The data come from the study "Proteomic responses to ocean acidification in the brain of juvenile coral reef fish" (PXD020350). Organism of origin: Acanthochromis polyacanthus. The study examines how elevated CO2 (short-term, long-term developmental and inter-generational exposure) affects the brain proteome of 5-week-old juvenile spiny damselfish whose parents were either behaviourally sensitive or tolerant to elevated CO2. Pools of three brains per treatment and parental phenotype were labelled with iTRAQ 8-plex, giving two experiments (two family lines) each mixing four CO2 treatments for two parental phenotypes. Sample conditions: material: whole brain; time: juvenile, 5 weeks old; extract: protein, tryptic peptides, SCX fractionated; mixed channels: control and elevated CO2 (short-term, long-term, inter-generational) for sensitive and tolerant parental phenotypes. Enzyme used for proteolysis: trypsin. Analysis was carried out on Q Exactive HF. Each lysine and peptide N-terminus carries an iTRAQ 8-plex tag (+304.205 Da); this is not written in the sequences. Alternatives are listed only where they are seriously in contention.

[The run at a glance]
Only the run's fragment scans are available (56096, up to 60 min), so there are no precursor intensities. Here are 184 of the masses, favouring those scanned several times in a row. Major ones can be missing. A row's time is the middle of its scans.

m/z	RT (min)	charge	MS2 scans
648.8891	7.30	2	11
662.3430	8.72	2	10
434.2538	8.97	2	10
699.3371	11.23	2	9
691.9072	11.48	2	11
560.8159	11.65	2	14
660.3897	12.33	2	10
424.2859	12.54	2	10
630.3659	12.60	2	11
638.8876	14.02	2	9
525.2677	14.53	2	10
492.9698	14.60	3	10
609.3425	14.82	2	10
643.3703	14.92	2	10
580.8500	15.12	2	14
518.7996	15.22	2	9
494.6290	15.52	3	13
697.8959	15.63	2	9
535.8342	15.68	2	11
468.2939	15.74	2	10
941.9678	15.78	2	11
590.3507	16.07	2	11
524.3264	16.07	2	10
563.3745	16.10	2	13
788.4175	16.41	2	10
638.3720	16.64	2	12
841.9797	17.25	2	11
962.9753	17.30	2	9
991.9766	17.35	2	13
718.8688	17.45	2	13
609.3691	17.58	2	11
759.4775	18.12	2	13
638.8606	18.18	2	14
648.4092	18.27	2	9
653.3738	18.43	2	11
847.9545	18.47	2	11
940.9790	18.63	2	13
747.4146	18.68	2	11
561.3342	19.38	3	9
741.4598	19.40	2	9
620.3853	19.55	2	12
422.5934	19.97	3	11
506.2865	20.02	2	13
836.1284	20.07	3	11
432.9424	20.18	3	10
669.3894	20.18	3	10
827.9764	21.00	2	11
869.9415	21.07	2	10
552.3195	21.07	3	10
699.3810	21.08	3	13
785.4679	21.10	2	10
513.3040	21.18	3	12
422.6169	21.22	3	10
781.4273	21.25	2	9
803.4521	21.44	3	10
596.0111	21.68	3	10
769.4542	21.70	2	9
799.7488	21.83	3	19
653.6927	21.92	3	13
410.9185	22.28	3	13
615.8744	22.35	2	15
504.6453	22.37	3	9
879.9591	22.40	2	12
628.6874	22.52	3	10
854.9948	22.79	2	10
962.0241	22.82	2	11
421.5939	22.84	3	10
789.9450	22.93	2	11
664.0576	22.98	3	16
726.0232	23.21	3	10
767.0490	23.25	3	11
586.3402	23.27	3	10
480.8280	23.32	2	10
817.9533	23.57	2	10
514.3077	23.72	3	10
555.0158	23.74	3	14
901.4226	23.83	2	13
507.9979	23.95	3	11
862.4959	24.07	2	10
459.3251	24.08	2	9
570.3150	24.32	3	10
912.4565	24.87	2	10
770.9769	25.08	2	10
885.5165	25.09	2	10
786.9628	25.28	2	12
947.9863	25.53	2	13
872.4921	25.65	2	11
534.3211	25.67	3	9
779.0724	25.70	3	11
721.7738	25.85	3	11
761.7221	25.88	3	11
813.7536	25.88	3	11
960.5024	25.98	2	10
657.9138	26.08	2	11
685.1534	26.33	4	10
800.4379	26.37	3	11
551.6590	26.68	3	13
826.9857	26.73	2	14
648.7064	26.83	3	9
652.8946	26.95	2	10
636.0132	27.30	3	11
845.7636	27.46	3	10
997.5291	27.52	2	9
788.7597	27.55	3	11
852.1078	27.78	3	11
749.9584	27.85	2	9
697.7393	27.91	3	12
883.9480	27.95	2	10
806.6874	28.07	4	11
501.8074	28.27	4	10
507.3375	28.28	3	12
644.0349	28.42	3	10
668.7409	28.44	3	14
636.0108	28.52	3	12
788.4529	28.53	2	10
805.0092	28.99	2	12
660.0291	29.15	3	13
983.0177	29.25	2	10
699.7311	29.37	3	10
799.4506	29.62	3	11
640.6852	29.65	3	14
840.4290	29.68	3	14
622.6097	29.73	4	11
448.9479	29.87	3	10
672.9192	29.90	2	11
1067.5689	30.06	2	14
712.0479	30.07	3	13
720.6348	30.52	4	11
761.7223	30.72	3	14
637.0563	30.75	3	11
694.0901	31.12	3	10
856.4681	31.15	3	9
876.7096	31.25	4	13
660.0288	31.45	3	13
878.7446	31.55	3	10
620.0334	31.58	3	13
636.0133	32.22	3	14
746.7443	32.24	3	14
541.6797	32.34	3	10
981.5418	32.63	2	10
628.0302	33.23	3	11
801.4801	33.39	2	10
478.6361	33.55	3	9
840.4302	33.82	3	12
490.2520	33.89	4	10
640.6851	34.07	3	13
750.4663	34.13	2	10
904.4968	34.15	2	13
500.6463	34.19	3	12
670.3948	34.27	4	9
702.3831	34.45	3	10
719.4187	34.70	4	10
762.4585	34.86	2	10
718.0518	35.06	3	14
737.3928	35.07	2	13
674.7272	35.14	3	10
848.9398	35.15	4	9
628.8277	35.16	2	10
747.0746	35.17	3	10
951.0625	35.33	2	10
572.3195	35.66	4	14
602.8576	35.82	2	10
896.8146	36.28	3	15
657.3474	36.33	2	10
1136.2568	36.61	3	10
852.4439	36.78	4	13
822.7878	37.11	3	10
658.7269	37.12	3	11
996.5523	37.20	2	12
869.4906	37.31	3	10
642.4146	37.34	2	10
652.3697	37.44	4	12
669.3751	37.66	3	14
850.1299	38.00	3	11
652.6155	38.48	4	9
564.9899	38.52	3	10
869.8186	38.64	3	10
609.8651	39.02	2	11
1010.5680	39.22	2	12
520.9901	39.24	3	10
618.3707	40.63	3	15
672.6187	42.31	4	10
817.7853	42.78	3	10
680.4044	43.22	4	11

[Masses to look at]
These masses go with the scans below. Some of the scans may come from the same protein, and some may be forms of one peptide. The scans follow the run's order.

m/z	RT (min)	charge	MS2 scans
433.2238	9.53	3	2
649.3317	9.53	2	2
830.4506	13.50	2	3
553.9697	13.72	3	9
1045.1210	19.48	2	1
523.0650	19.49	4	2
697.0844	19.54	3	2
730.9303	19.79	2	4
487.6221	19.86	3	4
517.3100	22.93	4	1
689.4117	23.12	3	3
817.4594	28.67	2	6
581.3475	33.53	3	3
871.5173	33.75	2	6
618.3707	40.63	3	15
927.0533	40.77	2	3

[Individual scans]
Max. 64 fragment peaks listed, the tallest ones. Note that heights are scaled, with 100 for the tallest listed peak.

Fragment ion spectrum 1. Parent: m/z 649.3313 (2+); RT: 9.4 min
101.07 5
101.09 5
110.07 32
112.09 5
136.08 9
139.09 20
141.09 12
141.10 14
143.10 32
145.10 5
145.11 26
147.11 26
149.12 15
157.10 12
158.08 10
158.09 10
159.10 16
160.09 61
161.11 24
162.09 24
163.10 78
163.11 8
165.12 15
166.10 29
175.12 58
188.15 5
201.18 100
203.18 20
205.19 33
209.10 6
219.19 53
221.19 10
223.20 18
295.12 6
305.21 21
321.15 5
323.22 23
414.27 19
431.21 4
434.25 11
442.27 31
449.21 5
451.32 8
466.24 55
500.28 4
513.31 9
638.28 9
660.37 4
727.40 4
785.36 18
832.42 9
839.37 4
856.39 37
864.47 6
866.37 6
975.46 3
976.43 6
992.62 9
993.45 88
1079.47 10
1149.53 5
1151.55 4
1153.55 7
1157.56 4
Best candidate: HAFGDQYR
Estimated confidence: confident
Protein: Isocitrate dehydrogenase [NADP] (A0A3Q1G8R7)
Matched peaks: y1 175.12, y3 466.24, y5 638.28, y6 785.36, y7 856.39, b1 442.27, b2 513.31, b3 660.37, b5 832.42, y1-NH3 158.09, y2-NH3 321.15, y3-NH3 449.21, y7-NH3 839.37, a1 414.27, immonium Q 101.07, immonium H 110.07, immonium R-NH3 112.09, immonium Y 136.08, tag ion 305.21

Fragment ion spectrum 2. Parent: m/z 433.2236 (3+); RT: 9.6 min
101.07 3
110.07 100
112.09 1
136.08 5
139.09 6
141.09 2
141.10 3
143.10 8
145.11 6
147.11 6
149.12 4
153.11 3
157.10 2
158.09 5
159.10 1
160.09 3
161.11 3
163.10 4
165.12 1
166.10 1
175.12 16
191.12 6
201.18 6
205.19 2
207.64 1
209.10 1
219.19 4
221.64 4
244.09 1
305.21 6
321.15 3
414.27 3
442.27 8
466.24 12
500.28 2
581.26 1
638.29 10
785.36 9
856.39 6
Same neutral mass as scan 1, in a different charge state and at about the same time. The peaks in common include that scan's b1, y1, y3, y5, y6 and y7.
Best candidate: HAFGDQYR
Estimated confidence: confident
Protein: Isocitrate dehydrogenase [NADP] (A0A3Q1G8R7)
Matched peaks: y1 175.12, y3 466.24, y4 581.26, y5 638.29, y6 785.36, y7 856.39, b1 442.27, b1^2 221.64, y1-NH3 158.09, y2-NH3 321.15, a1 414.27, int DQ 244.09, immonium Q 101.07, immonium H 110.07, immonium R-NH3 112.09, immonium Y 136.08

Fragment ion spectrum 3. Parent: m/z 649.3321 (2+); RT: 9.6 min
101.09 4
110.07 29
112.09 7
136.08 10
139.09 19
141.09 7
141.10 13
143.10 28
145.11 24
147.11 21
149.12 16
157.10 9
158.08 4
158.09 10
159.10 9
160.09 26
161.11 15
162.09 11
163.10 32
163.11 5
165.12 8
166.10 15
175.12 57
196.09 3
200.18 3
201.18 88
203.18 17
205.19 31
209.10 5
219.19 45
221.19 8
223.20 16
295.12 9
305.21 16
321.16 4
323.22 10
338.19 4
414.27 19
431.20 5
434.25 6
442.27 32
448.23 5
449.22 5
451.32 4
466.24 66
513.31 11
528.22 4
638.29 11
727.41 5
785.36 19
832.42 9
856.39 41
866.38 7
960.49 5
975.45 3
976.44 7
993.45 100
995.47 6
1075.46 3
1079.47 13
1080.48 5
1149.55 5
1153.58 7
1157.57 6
The same neutral mass as scan 2, in a different charge state and at about the same time. The peaks in common include that scan's b1, y1, y3, y5, y6 and y7.
Best candidate: HAFGDQYR
Estimated confidence: confident
Protein: Isocitrate dehydrogenase [NADP] (A0A3Q1G8R7)
Matched peaks: y1 175.12, y3 466.24, y5 638.29, y6 785.36, y7 856.39, b1 442.27, b2 513.31, b5 832.42, b6 960.49, y1-NH3 158.09, y2-NH3 321.16, y3-NH3 449.22, a1 414.27, immonium H 110.07, immonium R-NH3 112.09, immonium Y 136.08

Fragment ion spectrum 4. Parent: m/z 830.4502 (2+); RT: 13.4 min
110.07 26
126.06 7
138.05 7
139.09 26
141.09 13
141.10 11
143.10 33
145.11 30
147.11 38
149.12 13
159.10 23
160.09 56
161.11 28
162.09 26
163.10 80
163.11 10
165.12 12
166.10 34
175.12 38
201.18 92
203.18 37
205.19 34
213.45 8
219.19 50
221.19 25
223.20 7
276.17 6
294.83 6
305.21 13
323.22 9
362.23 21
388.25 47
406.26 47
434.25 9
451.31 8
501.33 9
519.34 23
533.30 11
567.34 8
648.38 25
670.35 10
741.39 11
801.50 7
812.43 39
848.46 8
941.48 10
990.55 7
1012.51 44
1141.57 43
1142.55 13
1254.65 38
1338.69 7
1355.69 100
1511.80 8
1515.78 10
Best candidate: TIEAEAAHGTVTR
Estimated confidence: confident
Protein: Isocitrate dehydrogenase [NADP] (A0A3Q1G8R7)
Matched peaks: y1 175.12, y2 276.17, y5 533.30, y6 670.35, y7 741.39, y8 812.43, y9 941.48, y10 1012.51, y11 1141.57, y12 1254.65, b1 406.26, b2 519.34, b3 648.38, b5 848.46, b7 990.55, b2-H2O 501.33, immonium H 110.07

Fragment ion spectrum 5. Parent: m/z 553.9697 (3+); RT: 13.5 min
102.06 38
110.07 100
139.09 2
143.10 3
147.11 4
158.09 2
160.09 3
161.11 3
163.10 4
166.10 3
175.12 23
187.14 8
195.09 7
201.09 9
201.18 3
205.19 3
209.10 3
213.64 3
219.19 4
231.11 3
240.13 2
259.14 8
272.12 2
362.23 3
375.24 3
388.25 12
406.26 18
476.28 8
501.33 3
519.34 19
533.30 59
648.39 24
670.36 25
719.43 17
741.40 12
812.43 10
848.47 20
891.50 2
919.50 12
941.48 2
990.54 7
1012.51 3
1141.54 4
Same neutral mass as scan 4, in a different charge state and at about the same time. Shared peaks include that scan's b7, y1, y5, y6, y7, y8, y9 and y10.
Best candidate: TIEAEAAHGTVTR
Estimated confidence: confident
Protein: Isocitrate dehydrogenase [NADP] (A0A3Q1G8R7)
Matched peaks: y1 175.12, y3 375.24, y4 476.28, y5 533.30, y6 670.36, y7 741.40, y8 812.43, y9 941.48, y10 1012.51, y11 1141.54, b1 406.26, b2 519.34, b3 648.39, b4 719.43, b5 848.47, b6 919.50, b7 990.54, y1-NH3 158.09, y2-NH3 259.14, b2-H2O 501.33, int HG 195.09, int EA 201.09, int AH 209.10, immonium E 102.06, immonium H 110.07

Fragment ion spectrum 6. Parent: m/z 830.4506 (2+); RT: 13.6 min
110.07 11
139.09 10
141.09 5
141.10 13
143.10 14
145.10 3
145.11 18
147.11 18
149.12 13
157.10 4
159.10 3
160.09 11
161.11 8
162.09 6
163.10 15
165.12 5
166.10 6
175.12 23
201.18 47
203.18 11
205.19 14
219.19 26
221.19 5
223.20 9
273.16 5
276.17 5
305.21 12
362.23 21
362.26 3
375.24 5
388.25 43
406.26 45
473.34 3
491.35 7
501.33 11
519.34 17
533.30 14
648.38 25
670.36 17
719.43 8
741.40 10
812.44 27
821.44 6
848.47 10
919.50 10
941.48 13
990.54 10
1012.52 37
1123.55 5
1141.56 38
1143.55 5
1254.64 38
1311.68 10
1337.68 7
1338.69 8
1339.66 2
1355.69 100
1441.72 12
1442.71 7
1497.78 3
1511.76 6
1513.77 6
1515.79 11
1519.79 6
Same neutral mass as scan 5, in a different charge state and at about the same time. Shared peaks include scan 5's y3, y5, y6, y7, y8, y9, y10 and y11.
Best candidate: TIEAEAAHGTVTR
Estimated confidence: confident
Protein: Isocitrate dehydrogenase [NADP] (A0A3Q1G8R7)
Matched peaks: y1 175.12, y2 276.17, y3 375.24, y5 533.30, y6 670.36, y7 741.40, y8 812.44, y9 941.48, y10 1012.52, y11 1141.56, y12 1254.64, b1 406.26, b2 519.34, b3 648.38, b4 719.43, b5 848.47, b6 919.50, b7 990.54, y11-H2O 1123.55, b2-H2O 501.33, a2 491.35, prec-H2O^2 821.44, immonium H 110.07, tag ion 305.21

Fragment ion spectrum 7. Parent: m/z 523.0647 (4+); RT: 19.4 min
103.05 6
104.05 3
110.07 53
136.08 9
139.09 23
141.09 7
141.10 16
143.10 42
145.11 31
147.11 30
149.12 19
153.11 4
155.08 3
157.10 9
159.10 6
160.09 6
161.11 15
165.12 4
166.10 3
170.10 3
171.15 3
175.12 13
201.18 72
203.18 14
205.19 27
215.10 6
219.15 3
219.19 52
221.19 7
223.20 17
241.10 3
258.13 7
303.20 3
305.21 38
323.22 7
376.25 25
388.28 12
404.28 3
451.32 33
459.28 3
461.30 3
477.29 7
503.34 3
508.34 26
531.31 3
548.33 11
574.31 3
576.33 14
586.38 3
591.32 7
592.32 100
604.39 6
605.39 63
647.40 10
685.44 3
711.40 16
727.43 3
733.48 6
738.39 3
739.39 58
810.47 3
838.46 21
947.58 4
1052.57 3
Best candidate: ATDFVVDKPGK
Estimated confidence: confident
Protein: Isocitrate dehydrogenase [NADP] (A0A3Q1G8R7)
Matched peaks: y1 451.32, y2 508.34, y3 605.39, y3^2 303.20, b1 376.25, b2 477.29, b3 592.32, b4 739.39, b5 838.46, b2-H2O 459.28, b3-H2O 574.31, a4 711.40, int VDK 647.40, tag ion 305.21

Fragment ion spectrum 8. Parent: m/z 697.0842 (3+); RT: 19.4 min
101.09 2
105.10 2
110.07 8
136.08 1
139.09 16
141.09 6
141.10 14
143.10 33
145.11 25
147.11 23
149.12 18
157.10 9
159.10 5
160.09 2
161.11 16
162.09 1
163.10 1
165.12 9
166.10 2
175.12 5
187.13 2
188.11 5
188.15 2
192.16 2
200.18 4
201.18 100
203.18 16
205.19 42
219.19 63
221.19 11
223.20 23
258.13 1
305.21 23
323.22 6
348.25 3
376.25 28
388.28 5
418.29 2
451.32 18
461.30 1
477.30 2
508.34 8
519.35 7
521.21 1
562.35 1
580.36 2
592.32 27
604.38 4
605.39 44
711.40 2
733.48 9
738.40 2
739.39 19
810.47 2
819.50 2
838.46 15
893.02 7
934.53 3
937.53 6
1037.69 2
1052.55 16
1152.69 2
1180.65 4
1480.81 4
Same neutral mass as scan 7, in a different charge state and at about the same time. Shared peaks include scan 7's b1, b2, b3, b4, b5, y1, y2 and y3.
Best candidate: ATDFVVDKPGK
Estimated confidence: confident
Protein: Isocitrate dehydrogenase [NADP] (A0A3Q1G8R7)
Matched peaks: y1 451.32, y2 508.34, y3 605.39, y4 1037.69, y4^2 519.35, b1 376.25, b2 477.30, b3 592.32, b4 739.39, b5 838.46, b6 937.53, b7 1052.55, a1 348.25, a4 711.40, a5 810.47, tag ion 305.21

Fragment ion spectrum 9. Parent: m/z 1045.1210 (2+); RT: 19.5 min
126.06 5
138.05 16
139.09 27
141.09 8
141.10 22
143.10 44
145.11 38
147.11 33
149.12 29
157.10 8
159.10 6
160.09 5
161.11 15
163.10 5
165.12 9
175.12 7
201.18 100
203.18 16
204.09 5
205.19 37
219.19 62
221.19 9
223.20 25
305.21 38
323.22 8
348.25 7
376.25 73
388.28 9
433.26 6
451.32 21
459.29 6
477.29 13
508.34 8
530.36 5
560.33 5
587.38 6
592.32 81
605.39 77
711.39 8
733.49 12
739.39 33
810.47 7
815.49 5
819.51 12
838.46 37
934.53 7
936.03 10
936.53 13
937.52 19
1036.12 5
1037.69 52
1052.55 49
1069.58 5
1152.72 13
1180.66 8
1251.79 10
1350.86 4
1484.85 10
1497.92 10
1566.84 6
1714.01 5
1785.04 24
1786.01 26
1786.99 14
The same neutral mass as scan 7, at another charge and at about the same time. Recurring here: scan 7's b1, b2, b3, b4, b5, y1, y2 and y3.
Best candidate: ATDFVVDKPGK
Estimated confidence: confident
Protein: Isocitrate dehydrogenase [NADP] (A0A3Q1G8R7)
Matched peaks: y1 451.32, y2 508.34, y3 605.39, y4 1037.69, y5 1152.72, y6 1251.79, y7 1350.86, y8 1497.92, b1 376.25, b2 477.29, b3 592.32, b4 739.39, b5 838.46, b6 937.52, b7 1052.55, b8 1484.85, y3-H2O 587.38, b2-H2O 459.29, a1 348.25, a4 711.39, a5 810.47, prec-H2O^2 1036.12, int KP 530.36, tag ion 305.21

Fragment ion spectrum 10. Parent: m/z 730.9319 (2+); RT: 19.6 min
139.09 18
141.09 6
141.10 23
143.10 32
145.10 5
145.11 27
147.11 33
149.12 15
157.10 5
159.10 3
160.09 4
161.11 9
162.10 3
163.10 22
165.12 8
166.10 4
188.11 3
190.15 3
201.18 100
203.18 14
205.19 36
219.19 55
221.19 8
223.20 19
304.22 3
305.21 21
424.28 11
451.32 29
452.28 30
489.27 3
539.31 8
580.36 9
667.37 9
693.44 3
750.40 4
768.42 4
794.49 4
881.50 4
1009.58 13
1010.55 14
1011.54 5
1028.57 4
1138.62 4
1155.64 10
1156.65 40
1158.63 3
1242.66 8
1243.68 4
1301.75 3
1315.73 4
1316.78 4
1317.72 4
Best candidate: FSQTLEK
Estimated confidence: confident
Protein: Isocitrate dehydrogenase [NADP] (A0A3Q1G8R7)
Matched peaks: y1 451.32, y2 580.36, y3 693.44, y4 794.49, y6 1009.58, b1 452.28, b2 539.31, b3 667.37, b4 768.42, b5 881.50, b6 1010.55, b4-H2O 750.40, a1 424.28, tag ion 305.21

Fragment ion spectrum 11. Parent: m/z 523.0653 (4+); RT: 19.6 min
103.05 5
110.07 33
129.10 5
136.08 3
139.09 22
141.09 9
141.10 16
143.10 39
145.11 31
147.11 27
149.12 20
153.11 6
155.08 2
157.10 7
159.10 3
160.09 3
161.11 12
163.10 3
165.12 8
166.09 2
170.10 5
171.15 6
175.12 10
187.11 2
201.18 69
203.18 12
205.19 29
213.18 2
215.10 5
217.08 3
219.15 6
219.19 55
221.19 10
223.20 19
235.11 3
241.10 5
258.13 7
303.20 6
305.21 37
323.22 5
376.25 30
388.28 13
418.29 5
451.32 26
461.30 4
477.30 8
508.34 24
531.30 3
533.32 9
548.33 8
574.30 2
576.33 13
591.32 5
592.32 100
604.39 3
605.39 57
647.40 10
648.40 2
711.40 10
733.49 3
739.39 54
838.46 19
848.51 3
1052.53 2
Same neutral mass as scan 8, in a different charge state and at about the same time. Shared peaks include that scan's b1, b2, b3, b4, b5, y1, y2 and y3.
Best candidate: ATDFVVDKPGK
Estimated confidence: confident
Protein: Isocitrate dehydrogenase [NADP] (A0A3Q1G8R7)
Matched peaks: y1 451.32, y2 508.34, y3 605.39, y3^2 303.20, b1 376.25, b2 477.30, b3 592.32, b4 739.39, b5 838.46, a4 711.40, int VDK 647.40, tag ion 305.21

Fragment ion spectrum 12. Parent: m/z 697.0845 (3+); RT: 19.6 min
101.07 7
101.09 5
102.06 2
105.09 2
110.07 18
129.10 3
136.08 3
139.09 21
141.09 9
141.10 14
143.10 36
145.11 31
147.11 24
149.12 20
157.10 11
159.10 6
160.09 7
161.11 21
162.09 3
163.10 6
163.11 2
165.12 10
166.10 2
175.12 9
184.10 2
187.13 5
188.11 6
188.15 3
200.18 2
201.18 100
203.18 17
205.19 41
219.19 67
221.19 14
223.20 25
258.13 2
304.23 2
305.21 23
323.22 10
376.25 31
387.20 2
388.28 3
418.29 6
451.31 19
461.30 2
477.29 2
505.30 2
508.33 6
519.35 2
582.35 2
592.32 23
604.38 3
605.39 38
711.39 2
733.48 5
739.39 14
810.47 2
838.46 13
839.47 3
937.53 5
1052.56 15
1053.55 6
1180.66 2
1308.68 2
Same neutral mass as scan 11, in a different charge state and at about the same time. Recurring here: scan 11's b1, b2, b3, b4, b5, y1, y2 and y3.
Best candidate: ATDFVVDKPGK
Estimated confidence: confident
Protein: Isocitrate dehydrogenase [NADP] (A0A3Q1G8R7)
Matched peaks: y1 451.31, y2 508.33, y3 605.39, y4^2 519.35, b1 376.25, b2 477.29, b3 592.32, b4 739.39, b5 838.46, b6 937.53, b7 1052.56, a4 711.39, tag ion 305.21

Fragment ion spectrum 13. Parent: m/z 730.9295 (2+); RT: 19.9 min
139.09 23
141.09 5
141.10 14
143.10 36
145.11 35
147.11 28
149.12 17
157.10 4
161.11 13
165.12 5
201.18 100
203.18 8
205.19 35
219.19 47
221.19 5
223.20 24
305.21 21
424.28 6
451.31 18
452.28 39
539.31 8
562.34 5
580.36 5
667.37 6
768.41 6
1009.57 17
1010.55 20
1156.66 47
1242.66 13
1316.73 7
The same precursor as scan 10 and at about the same time. Shared peaks include scan 10's b1, b2, b3, b4, b6, y1, y2 and y6.
Best candidate: FSQTLEK
Estimated confidence: confident
Protein: Isocitrate dehydrogenase [NADP] (A0A3Q1G8R7)
Matched peaks: y1 451.31, y2 580.36, y6 1009.57, b1 452.28, b2 539.31, b3 667.37, b4 768.41, b6 1010.55, y2-H2O 562.34, a1 424.28, tag ion 305.21

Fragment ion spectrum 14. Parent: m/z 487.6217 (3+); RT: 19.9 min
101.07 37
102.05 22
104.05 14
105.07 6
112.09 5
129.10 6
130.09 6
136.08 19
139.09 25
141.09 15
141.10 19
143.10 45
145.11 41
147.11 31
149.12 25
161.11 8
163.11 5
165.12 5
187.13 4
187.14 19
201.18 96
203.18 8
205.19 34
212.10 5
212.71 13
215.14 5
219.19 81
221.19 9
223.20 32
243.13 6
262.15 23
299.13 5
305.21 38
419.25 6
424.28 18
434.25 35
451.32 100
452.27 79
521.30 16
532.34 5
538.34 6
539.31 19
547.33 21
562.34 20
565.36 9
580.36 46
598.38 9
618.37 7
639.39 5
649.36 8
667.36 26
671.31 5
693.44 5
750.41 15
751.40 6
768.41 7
The same neutral mass as scan 13, at another charge and at about the same time. The peaks in common include that scan's b1, b2, b3, b4, y1 and y2.
Best candidate: FSQTLEK
Estimated confidence: confident
Protein: Isocitrate dehydrogenase [NADP] (A0A3Q1G8R7)
Matched peaks: y1 451.32, y2 580.36, y3 693.44, b1 452.27, b2 539.31, b3 667.36, b4 768.41, y2-H2O 562.34, b2-H2O 521.30, b3-H2O 649.36, b4-H2O 750.41, a1 424.28, immonium Q 101.07, immonium E 102.05, tag ion 305.21

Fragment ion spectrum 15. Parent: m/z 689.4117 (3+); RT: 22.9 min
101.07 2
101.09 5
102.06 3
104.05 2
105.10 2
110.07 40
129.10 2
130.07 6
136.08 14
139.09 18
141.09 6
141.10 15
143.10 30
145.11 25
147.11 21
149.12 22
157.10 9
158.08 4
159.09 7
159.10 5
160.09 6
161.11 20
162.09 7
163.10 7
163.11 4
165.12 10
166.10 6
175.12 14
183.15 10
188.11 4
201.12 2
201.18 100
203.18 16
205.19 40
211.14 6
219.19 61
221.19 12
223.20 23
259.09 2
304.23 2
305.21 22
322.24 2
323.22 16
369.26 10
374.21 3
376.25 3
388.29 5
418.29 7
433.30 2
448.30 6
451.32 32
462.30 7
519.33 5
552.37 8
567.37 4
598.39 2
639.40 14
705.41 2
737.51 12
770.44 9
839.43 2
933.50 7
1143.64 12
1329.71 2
Best candidate: KWPLYMSTK
Estimated confidence: confident
Protein: Isocitrate dehydrogenase [NADP] (A0A3Q1G8R7)
Matched peaks: y1 451.32, y2 552.37, y3 639.40, y4 770.44, y5 933.50, y7 1143.64, y8 1329.71, b1 737.51, b1^2 369.26, b2^2 462.30, b4^2 567.37, y1-H2O 433.30, b6-H2O^2 705.41, immonium M 104.05, immonium Y 136.08, immonium W 159.09, tag ion 305.21

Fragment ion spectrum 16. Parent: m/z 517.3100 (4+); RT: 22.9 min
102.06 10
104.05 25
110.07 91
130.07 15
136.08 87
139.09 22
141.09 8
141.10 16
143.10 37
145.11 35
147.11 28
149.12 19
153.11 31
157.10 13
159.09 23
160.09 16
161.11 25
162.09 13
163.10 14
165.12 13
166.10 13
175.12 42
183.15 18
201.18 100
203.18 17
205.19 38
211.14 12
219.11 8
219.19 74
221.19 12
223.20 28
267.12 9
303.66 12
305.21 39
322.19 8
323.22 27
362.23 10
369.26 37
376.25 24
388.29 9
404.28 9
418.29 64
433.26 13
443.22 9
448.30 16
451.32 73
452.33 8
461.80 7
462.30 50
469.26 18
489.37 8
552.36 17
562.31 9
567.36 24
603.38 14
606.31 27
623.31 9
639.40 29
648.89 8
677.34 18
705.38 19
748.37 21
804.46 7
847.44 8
The same neutral mass as scan 15, at another charge and at about the same time. Recurring here: that scan's b1^2, b2^2, b4^2, y1, y2 and y3.
Best candidate: KWPLYMSTK
Estimated confidence: confident
Protein: Isocitrate dehydrogenase [NADP] (A0A3Q1G8R7)
Matched peaks: y1 451.32, y2 552.36, y3 639.40, b1^2 369.26, b2^2 462.30, b4^2 567.36, b5^2 648.89, immonium M 104.05, immonium Y 136.08, immonium W 159.09, tag ion 305.21

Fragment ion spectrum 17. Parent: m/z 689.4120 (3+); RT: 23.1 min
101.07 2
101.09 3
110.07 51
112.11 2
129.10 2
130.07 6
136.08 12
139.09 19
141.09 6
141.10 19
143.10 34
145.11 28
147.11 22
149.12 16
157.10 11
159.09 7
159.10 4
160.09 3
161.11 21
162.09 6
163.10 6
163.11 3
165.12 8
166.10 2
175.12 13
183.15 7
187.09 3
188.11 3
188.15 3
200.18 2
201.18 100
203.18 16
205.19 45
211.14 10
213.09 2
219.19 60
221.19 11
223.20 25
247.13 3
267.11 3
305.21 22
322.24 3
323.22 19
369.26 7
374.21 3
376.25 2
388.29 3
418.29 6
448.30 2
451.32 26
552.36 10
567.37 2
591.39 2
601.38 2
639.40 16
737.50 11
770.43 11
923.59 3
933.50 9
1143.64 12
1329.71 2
The same precursor as scan 15 and at about the same time. The peaks in common include that scan's b4^2, y1, y2, y3, y4, y5, y7 and y8.
Best candidate: KWPLYMSTK
Estimated confidence: confident
Protein: Isocitrate dehydrogenase [NADP] (A0A3Q1G8R7)
Matched peaks: y1 451.32, y2 552.36, y3 639.40, y4 770.43, y5 933.50, y7 1143.64, y8 1329.71, b1 737.50, b1^2 369.26, b2 923.59, b4^2 567.37, immonium Y 136.08, immonium W 159.09, tag ion 305.21

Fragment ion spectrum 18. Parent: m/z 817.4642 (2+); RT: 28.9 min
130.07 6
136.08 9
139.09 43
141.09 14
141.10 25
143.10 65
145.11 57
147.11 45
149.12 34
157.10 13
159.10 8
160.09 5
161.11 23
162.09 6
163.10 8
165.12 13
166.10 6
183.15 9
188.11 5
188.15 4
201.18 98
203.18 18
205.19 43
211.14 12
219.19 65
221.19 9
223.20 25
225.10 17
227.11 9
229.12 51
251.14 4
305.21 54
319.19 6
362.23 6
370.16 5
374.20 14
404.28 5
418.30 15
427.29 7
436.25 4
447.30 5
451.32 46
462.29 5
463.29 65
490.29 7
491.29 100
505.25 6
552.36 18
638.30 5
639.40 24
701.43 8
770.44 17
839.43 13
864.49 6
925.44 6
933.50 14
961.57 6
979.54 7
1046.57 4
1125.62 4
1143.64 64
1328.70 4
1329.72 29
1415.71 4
Against scan 16, the neutral mass is about 432.30 Da lighter. Recurring here: that scan's y1, y2 and y3.
Best candidate: WPLYMSTK
Estimated confidence: confident
Protein: Isocitrate dehydrogenase [NADP] (A0A3Q1G8R7)
Matched peaks: y1 451.32, y2 552.36, y3 639.40, y4 770.44, y5 933.50, y6 1046.57, y7 1143.64, b1 491.29, b3 701.43, b4 864.49, y7-H2O 1125.62, a1 463.29, int PLY 374.20, int PLYM 505.25, immonium Y 136.08, tag ion 305.21

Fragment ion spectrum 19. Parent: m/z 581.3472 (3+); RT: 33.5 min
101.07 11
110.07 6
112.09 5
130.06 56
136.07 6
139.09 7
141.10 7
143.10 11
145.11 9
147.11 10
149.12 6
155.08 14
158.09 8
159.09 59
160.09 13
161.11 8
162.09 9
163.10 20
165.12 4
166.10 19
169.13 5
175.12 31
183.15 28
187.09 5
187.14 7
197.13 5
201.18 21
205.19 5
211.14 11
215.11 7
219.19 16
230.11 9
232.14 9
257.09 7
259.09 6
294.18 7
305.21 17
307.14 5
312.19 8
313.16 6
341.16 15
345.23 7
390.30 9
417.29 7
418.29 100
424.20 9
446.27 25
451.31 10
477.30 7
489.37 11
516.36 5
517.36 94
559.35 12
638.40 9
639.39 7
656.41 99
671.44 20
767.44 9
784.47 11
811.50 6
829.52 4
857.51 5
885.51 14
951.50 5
Best candidate: LVPGWTQPITIGR
Estimated confidence: confident
Protein: Isocitrate dehydrogenase [NADP] (A0A3Q1G8R7)
Matched peaks: y1 175.12, y2 232.14, y3 345.23, y4 446.27, y5 559.35, y6 656.41, y7 784.47, y8 885.51, b1 418.29, b2 517.36, b4 671.44, b5 857.51, y1-NH3 158.09, y2-NH3 215.11, y6-H2O 638.40, y6-NH3 639.39, y7-NH3 767.44, a1 390.30, a2 489.37, a5 829.52, int PG 155.08, int VP-CO 169.13, int PI-CO 183.15, int VP 197.13, int PI 211.14, int TQ 230.11, int PIT-H2O 294.18, int PIT 312.19, int PGW 341.16, immonium Q 101.07, immonium R-NH3 112.09, immonium W 159.09, tag ion 305.21

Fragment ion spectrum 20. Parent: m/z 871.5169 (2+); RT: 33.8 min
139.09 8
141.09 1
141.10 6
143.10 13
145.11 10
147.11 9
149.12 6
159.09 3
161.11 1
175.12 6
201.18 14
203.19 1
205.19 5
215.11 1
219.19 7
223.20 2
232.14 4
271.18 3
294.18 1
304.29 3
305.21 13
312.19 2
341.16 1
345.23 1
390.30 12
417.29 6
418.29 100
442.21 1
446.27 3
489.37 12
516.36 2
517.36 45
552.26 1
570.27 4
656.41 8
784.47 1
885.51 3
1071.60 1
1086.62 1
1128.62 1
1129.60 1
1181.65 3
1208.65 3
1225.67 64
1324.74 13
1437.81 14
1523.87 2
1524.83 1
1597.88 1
Same neutral mass as scan 19, at another charge and at about the same time. The peaks in common include scan 19's b2, y1, y2, y3, y4, y6, y7 and y8.
Best candidate: LVPGWTQPITIGR
Estimated confidence: confident
Protein: Isocitrate dehydrogenase [NADP] (A0A3Q1G8R7)
Matched peaks: y1 175.12, y2 232.14, y3 345.23, y4 446.27, y6 656.41, y7 784.47, y8 885.51, y9 1071.60, y10 1128.62, y11 1225.67, y12 1324.74, b1 418.29, b2 517.36, b7 1086.62, y2-NH3 215.11, y11-NH3 1208.65, a1 390.30, a2 489.37, int PIT-H2O 294.18, int PIT 312.19, int PGW 341.16, int PGWT 442.21, int PGWTQ 570.27, immonium W 159.09

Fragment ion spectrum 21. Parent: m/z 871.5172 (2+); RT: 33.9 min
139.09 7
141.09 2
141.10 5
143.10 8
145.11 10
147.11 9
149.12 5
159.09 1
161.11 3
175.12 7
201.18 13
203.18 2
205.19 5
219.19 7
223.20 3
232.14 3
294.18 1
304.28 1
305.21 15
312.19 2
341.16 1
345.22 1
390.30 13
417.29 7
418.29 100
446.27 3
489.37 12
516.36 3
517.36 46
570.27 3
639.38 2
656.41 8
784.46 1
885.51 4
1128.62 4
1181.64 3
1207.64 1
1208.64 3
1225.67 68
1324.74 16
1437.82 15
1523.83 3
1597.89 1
Same neutral mass as scan 19, in a different charge state and at about the same time. Shared peaks include that scan's b2, y1, y2, y3, y4, y6, y7 and y8.
Best candidate: LVPGWTQPITIGR
Estimated confidence: confident
Protein: Isocitrate dehydrogenase [NADP] (A0A3Q1G8R7)
Matched peaks: y1 175.12, y2 232.14, y3 345.22, y4 446.27, y6 656.41, y7 784.46, y8 885.51, y10 1128.62, y11 1225.67, y12 1324.74, b1 418.29, b2 517.36, y6-NH3 639.38, y11-H2O 1207.64, y11-NH3 1208.64, a1 390.30, a2 489.37, int PIT-H2O 294.18, int PIT 312.19, int PGW 341.16, int PGWTQ 570.27, immonium W 159.09, tag ion 305.21

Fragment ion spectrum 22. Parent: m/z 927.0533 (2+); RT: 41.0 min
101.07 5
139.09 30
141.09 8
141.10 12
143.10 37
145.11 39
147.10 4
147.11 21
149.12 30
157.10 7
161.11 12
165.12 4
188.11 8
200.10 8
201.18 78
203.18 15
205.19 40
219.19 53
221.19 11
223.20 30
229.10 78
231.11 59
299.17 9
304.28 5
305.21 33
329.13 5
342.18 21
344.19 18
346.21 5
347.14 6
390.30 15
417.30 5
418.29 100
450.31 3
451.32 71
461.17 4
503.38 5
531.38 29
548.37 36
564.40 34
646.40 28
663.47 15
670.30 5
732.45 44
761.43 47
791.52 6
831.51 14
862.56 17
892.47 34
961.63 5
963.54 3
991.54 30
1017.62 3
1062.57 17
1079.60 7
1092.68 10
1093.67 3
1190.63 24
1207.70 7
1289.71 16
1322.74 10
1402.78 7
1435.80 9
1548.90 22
Best candidate: LIDDMVAQVLK
Estimated confidence: confident
Protein: Isocitrate dehydrogenase [NADP] (A0A3Q1G8R7)
Matched peaks: y1 451.32, y2 564.40, y3 663.47, y4 791.52, y5 862.56, y6 961.63, y7 1092.68, y8 1207.70, y10 1435.80, b1 418.29, b2 531.38, b3 646.40, b4 761.43, b5 892.47, b6 991.54, b7 1062.57, b8 1190.63, b9 1289.71, b10 1402.78, a1 390.30, a2 503.38, a6 963.54, int VAQ 299.17, int DDMV 461.17, immonium Q 101.07, tag ion 305.21

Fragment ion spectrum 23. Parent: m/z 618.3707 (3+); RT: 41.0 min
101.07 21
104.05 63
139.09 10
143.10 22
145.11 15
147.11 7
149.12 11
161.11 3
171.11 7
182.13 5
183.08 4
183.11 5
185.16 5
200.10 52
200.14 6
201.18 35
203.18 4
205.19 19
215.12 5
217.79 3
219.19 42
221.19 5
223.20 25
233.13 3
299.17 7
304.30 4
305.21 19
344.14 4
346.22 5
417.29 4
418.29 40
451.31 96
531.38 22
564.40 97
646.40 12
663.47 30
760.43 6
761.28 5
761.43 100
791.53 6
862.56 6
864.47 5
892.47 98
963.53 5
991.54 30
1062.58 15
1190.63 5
The same neutral mass as scan 22, in a different charge state and at about the same time. The peaks in common include that scan's b6, b7, b8, y1, y2, y3, y4 and y5.
Best candidate: LIDDMVAQVLK
Estimated confidence: confident
Protein: Isocitrate dehydrogenase [NADP] (A0A3Q1G8R7)
Matched peaks: y1 451.31, y2 564.40, y3 663.47, y4 791.53, y5 862.56, b1 418.29, b2 531.38, b3 646.40, b4 761.43, b5 892.47, b6 991.54, b7 1062.58, b8 1190.63, a5 864.47, int VA 171.11, int AQ 200.10, int VAQ 299.17, int IDD 344.14, immonium Q 101.07, immonium M 104.05, tag ion 305.21

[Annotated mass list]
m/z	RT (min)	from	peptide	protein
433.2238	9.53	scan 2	HAFGDQYR	Isocitrate dehydrogenase [NADP] (A0A3Q1G8R7)
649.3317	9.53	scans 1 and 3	HAFGDQYR	Isocitrate dehydrogenase [NADP] (A0A3Q1G8R7)
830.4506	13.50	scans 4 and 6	TIEAEAAHGTVTR	Isocitrate dehydrogenase [NADP] (A0A3Q1G8R7)
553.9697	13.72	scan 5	TIEAEAAHGTVTR	Isocitrate dehydrogenase [NADP] (A0A3Q1G8R7)
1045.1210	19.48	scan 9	ATDFVVDKPGK	Isocitrate dehydrogenase [NADP] (A0A3Q1G8R7)
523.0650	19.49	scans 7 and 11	ATDFVVDKPGK	Isocitrate dehydrogenase [NADP] (A0A3Q1G8R7)
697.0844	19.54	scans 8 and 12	ATDFVVDKPGK	Isocitrate dehydrogenase [NADP] (A0A3Q1G8R7)
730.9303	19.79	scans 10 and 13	FSQTLEK	Isocitrate dehydrogenase [NADP] (A0A3Q1G8R7)
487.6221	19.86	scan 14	FSQTLEK	Isocitrate dehydrogenase [NADP] (A0A3Q1G8R7)
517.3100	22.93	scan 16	KWPLYMSTK	Isocitrate dehydrogenase [NADP] (A0A3Q1G8R7)
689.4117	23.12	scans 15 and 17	KWPLYMSTK	Isocitrate dehydrogenase [NADP] (A0A3Q1G8R7)
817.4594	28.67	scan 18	WPLYMSTK	Isocitrate dehydrogenase [NADP] (A0A3Q1G8R7)
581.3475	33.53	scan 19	LVPGWTQPITIGR	Isocitrate dehydrogenase [NADP] (A0A3Q1G8R7)
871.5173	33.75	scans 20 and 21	LVPGWTQPITIGR	Isocitrate dehydrogenase [NADP] (A0A3Q1G8R7)
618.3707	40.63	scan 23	LIDDMVAQVLK	Isocitrate dehydrogenase [NADP] (A0A3Q1G8R7)
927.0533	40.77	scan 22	LIDDMVAQVLK	Isocitrate dehydrogenase [NADP] (A0A3Q1G8R7)

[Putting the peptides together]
- Scans 1, 2, 3, 4, 5, 6, 7, 8, 9, 10, 11, 12, 13, 14, 15, 16, 17, 18, 19, 20, 21, 22 and 23: 8 peptides of Isocitrate dehydrogenase [NADP] (A0A3Q1G8R7). These scans cover residues 161-192, 244-252, 290-300, 342-354 and 395-401 of its 452 residues.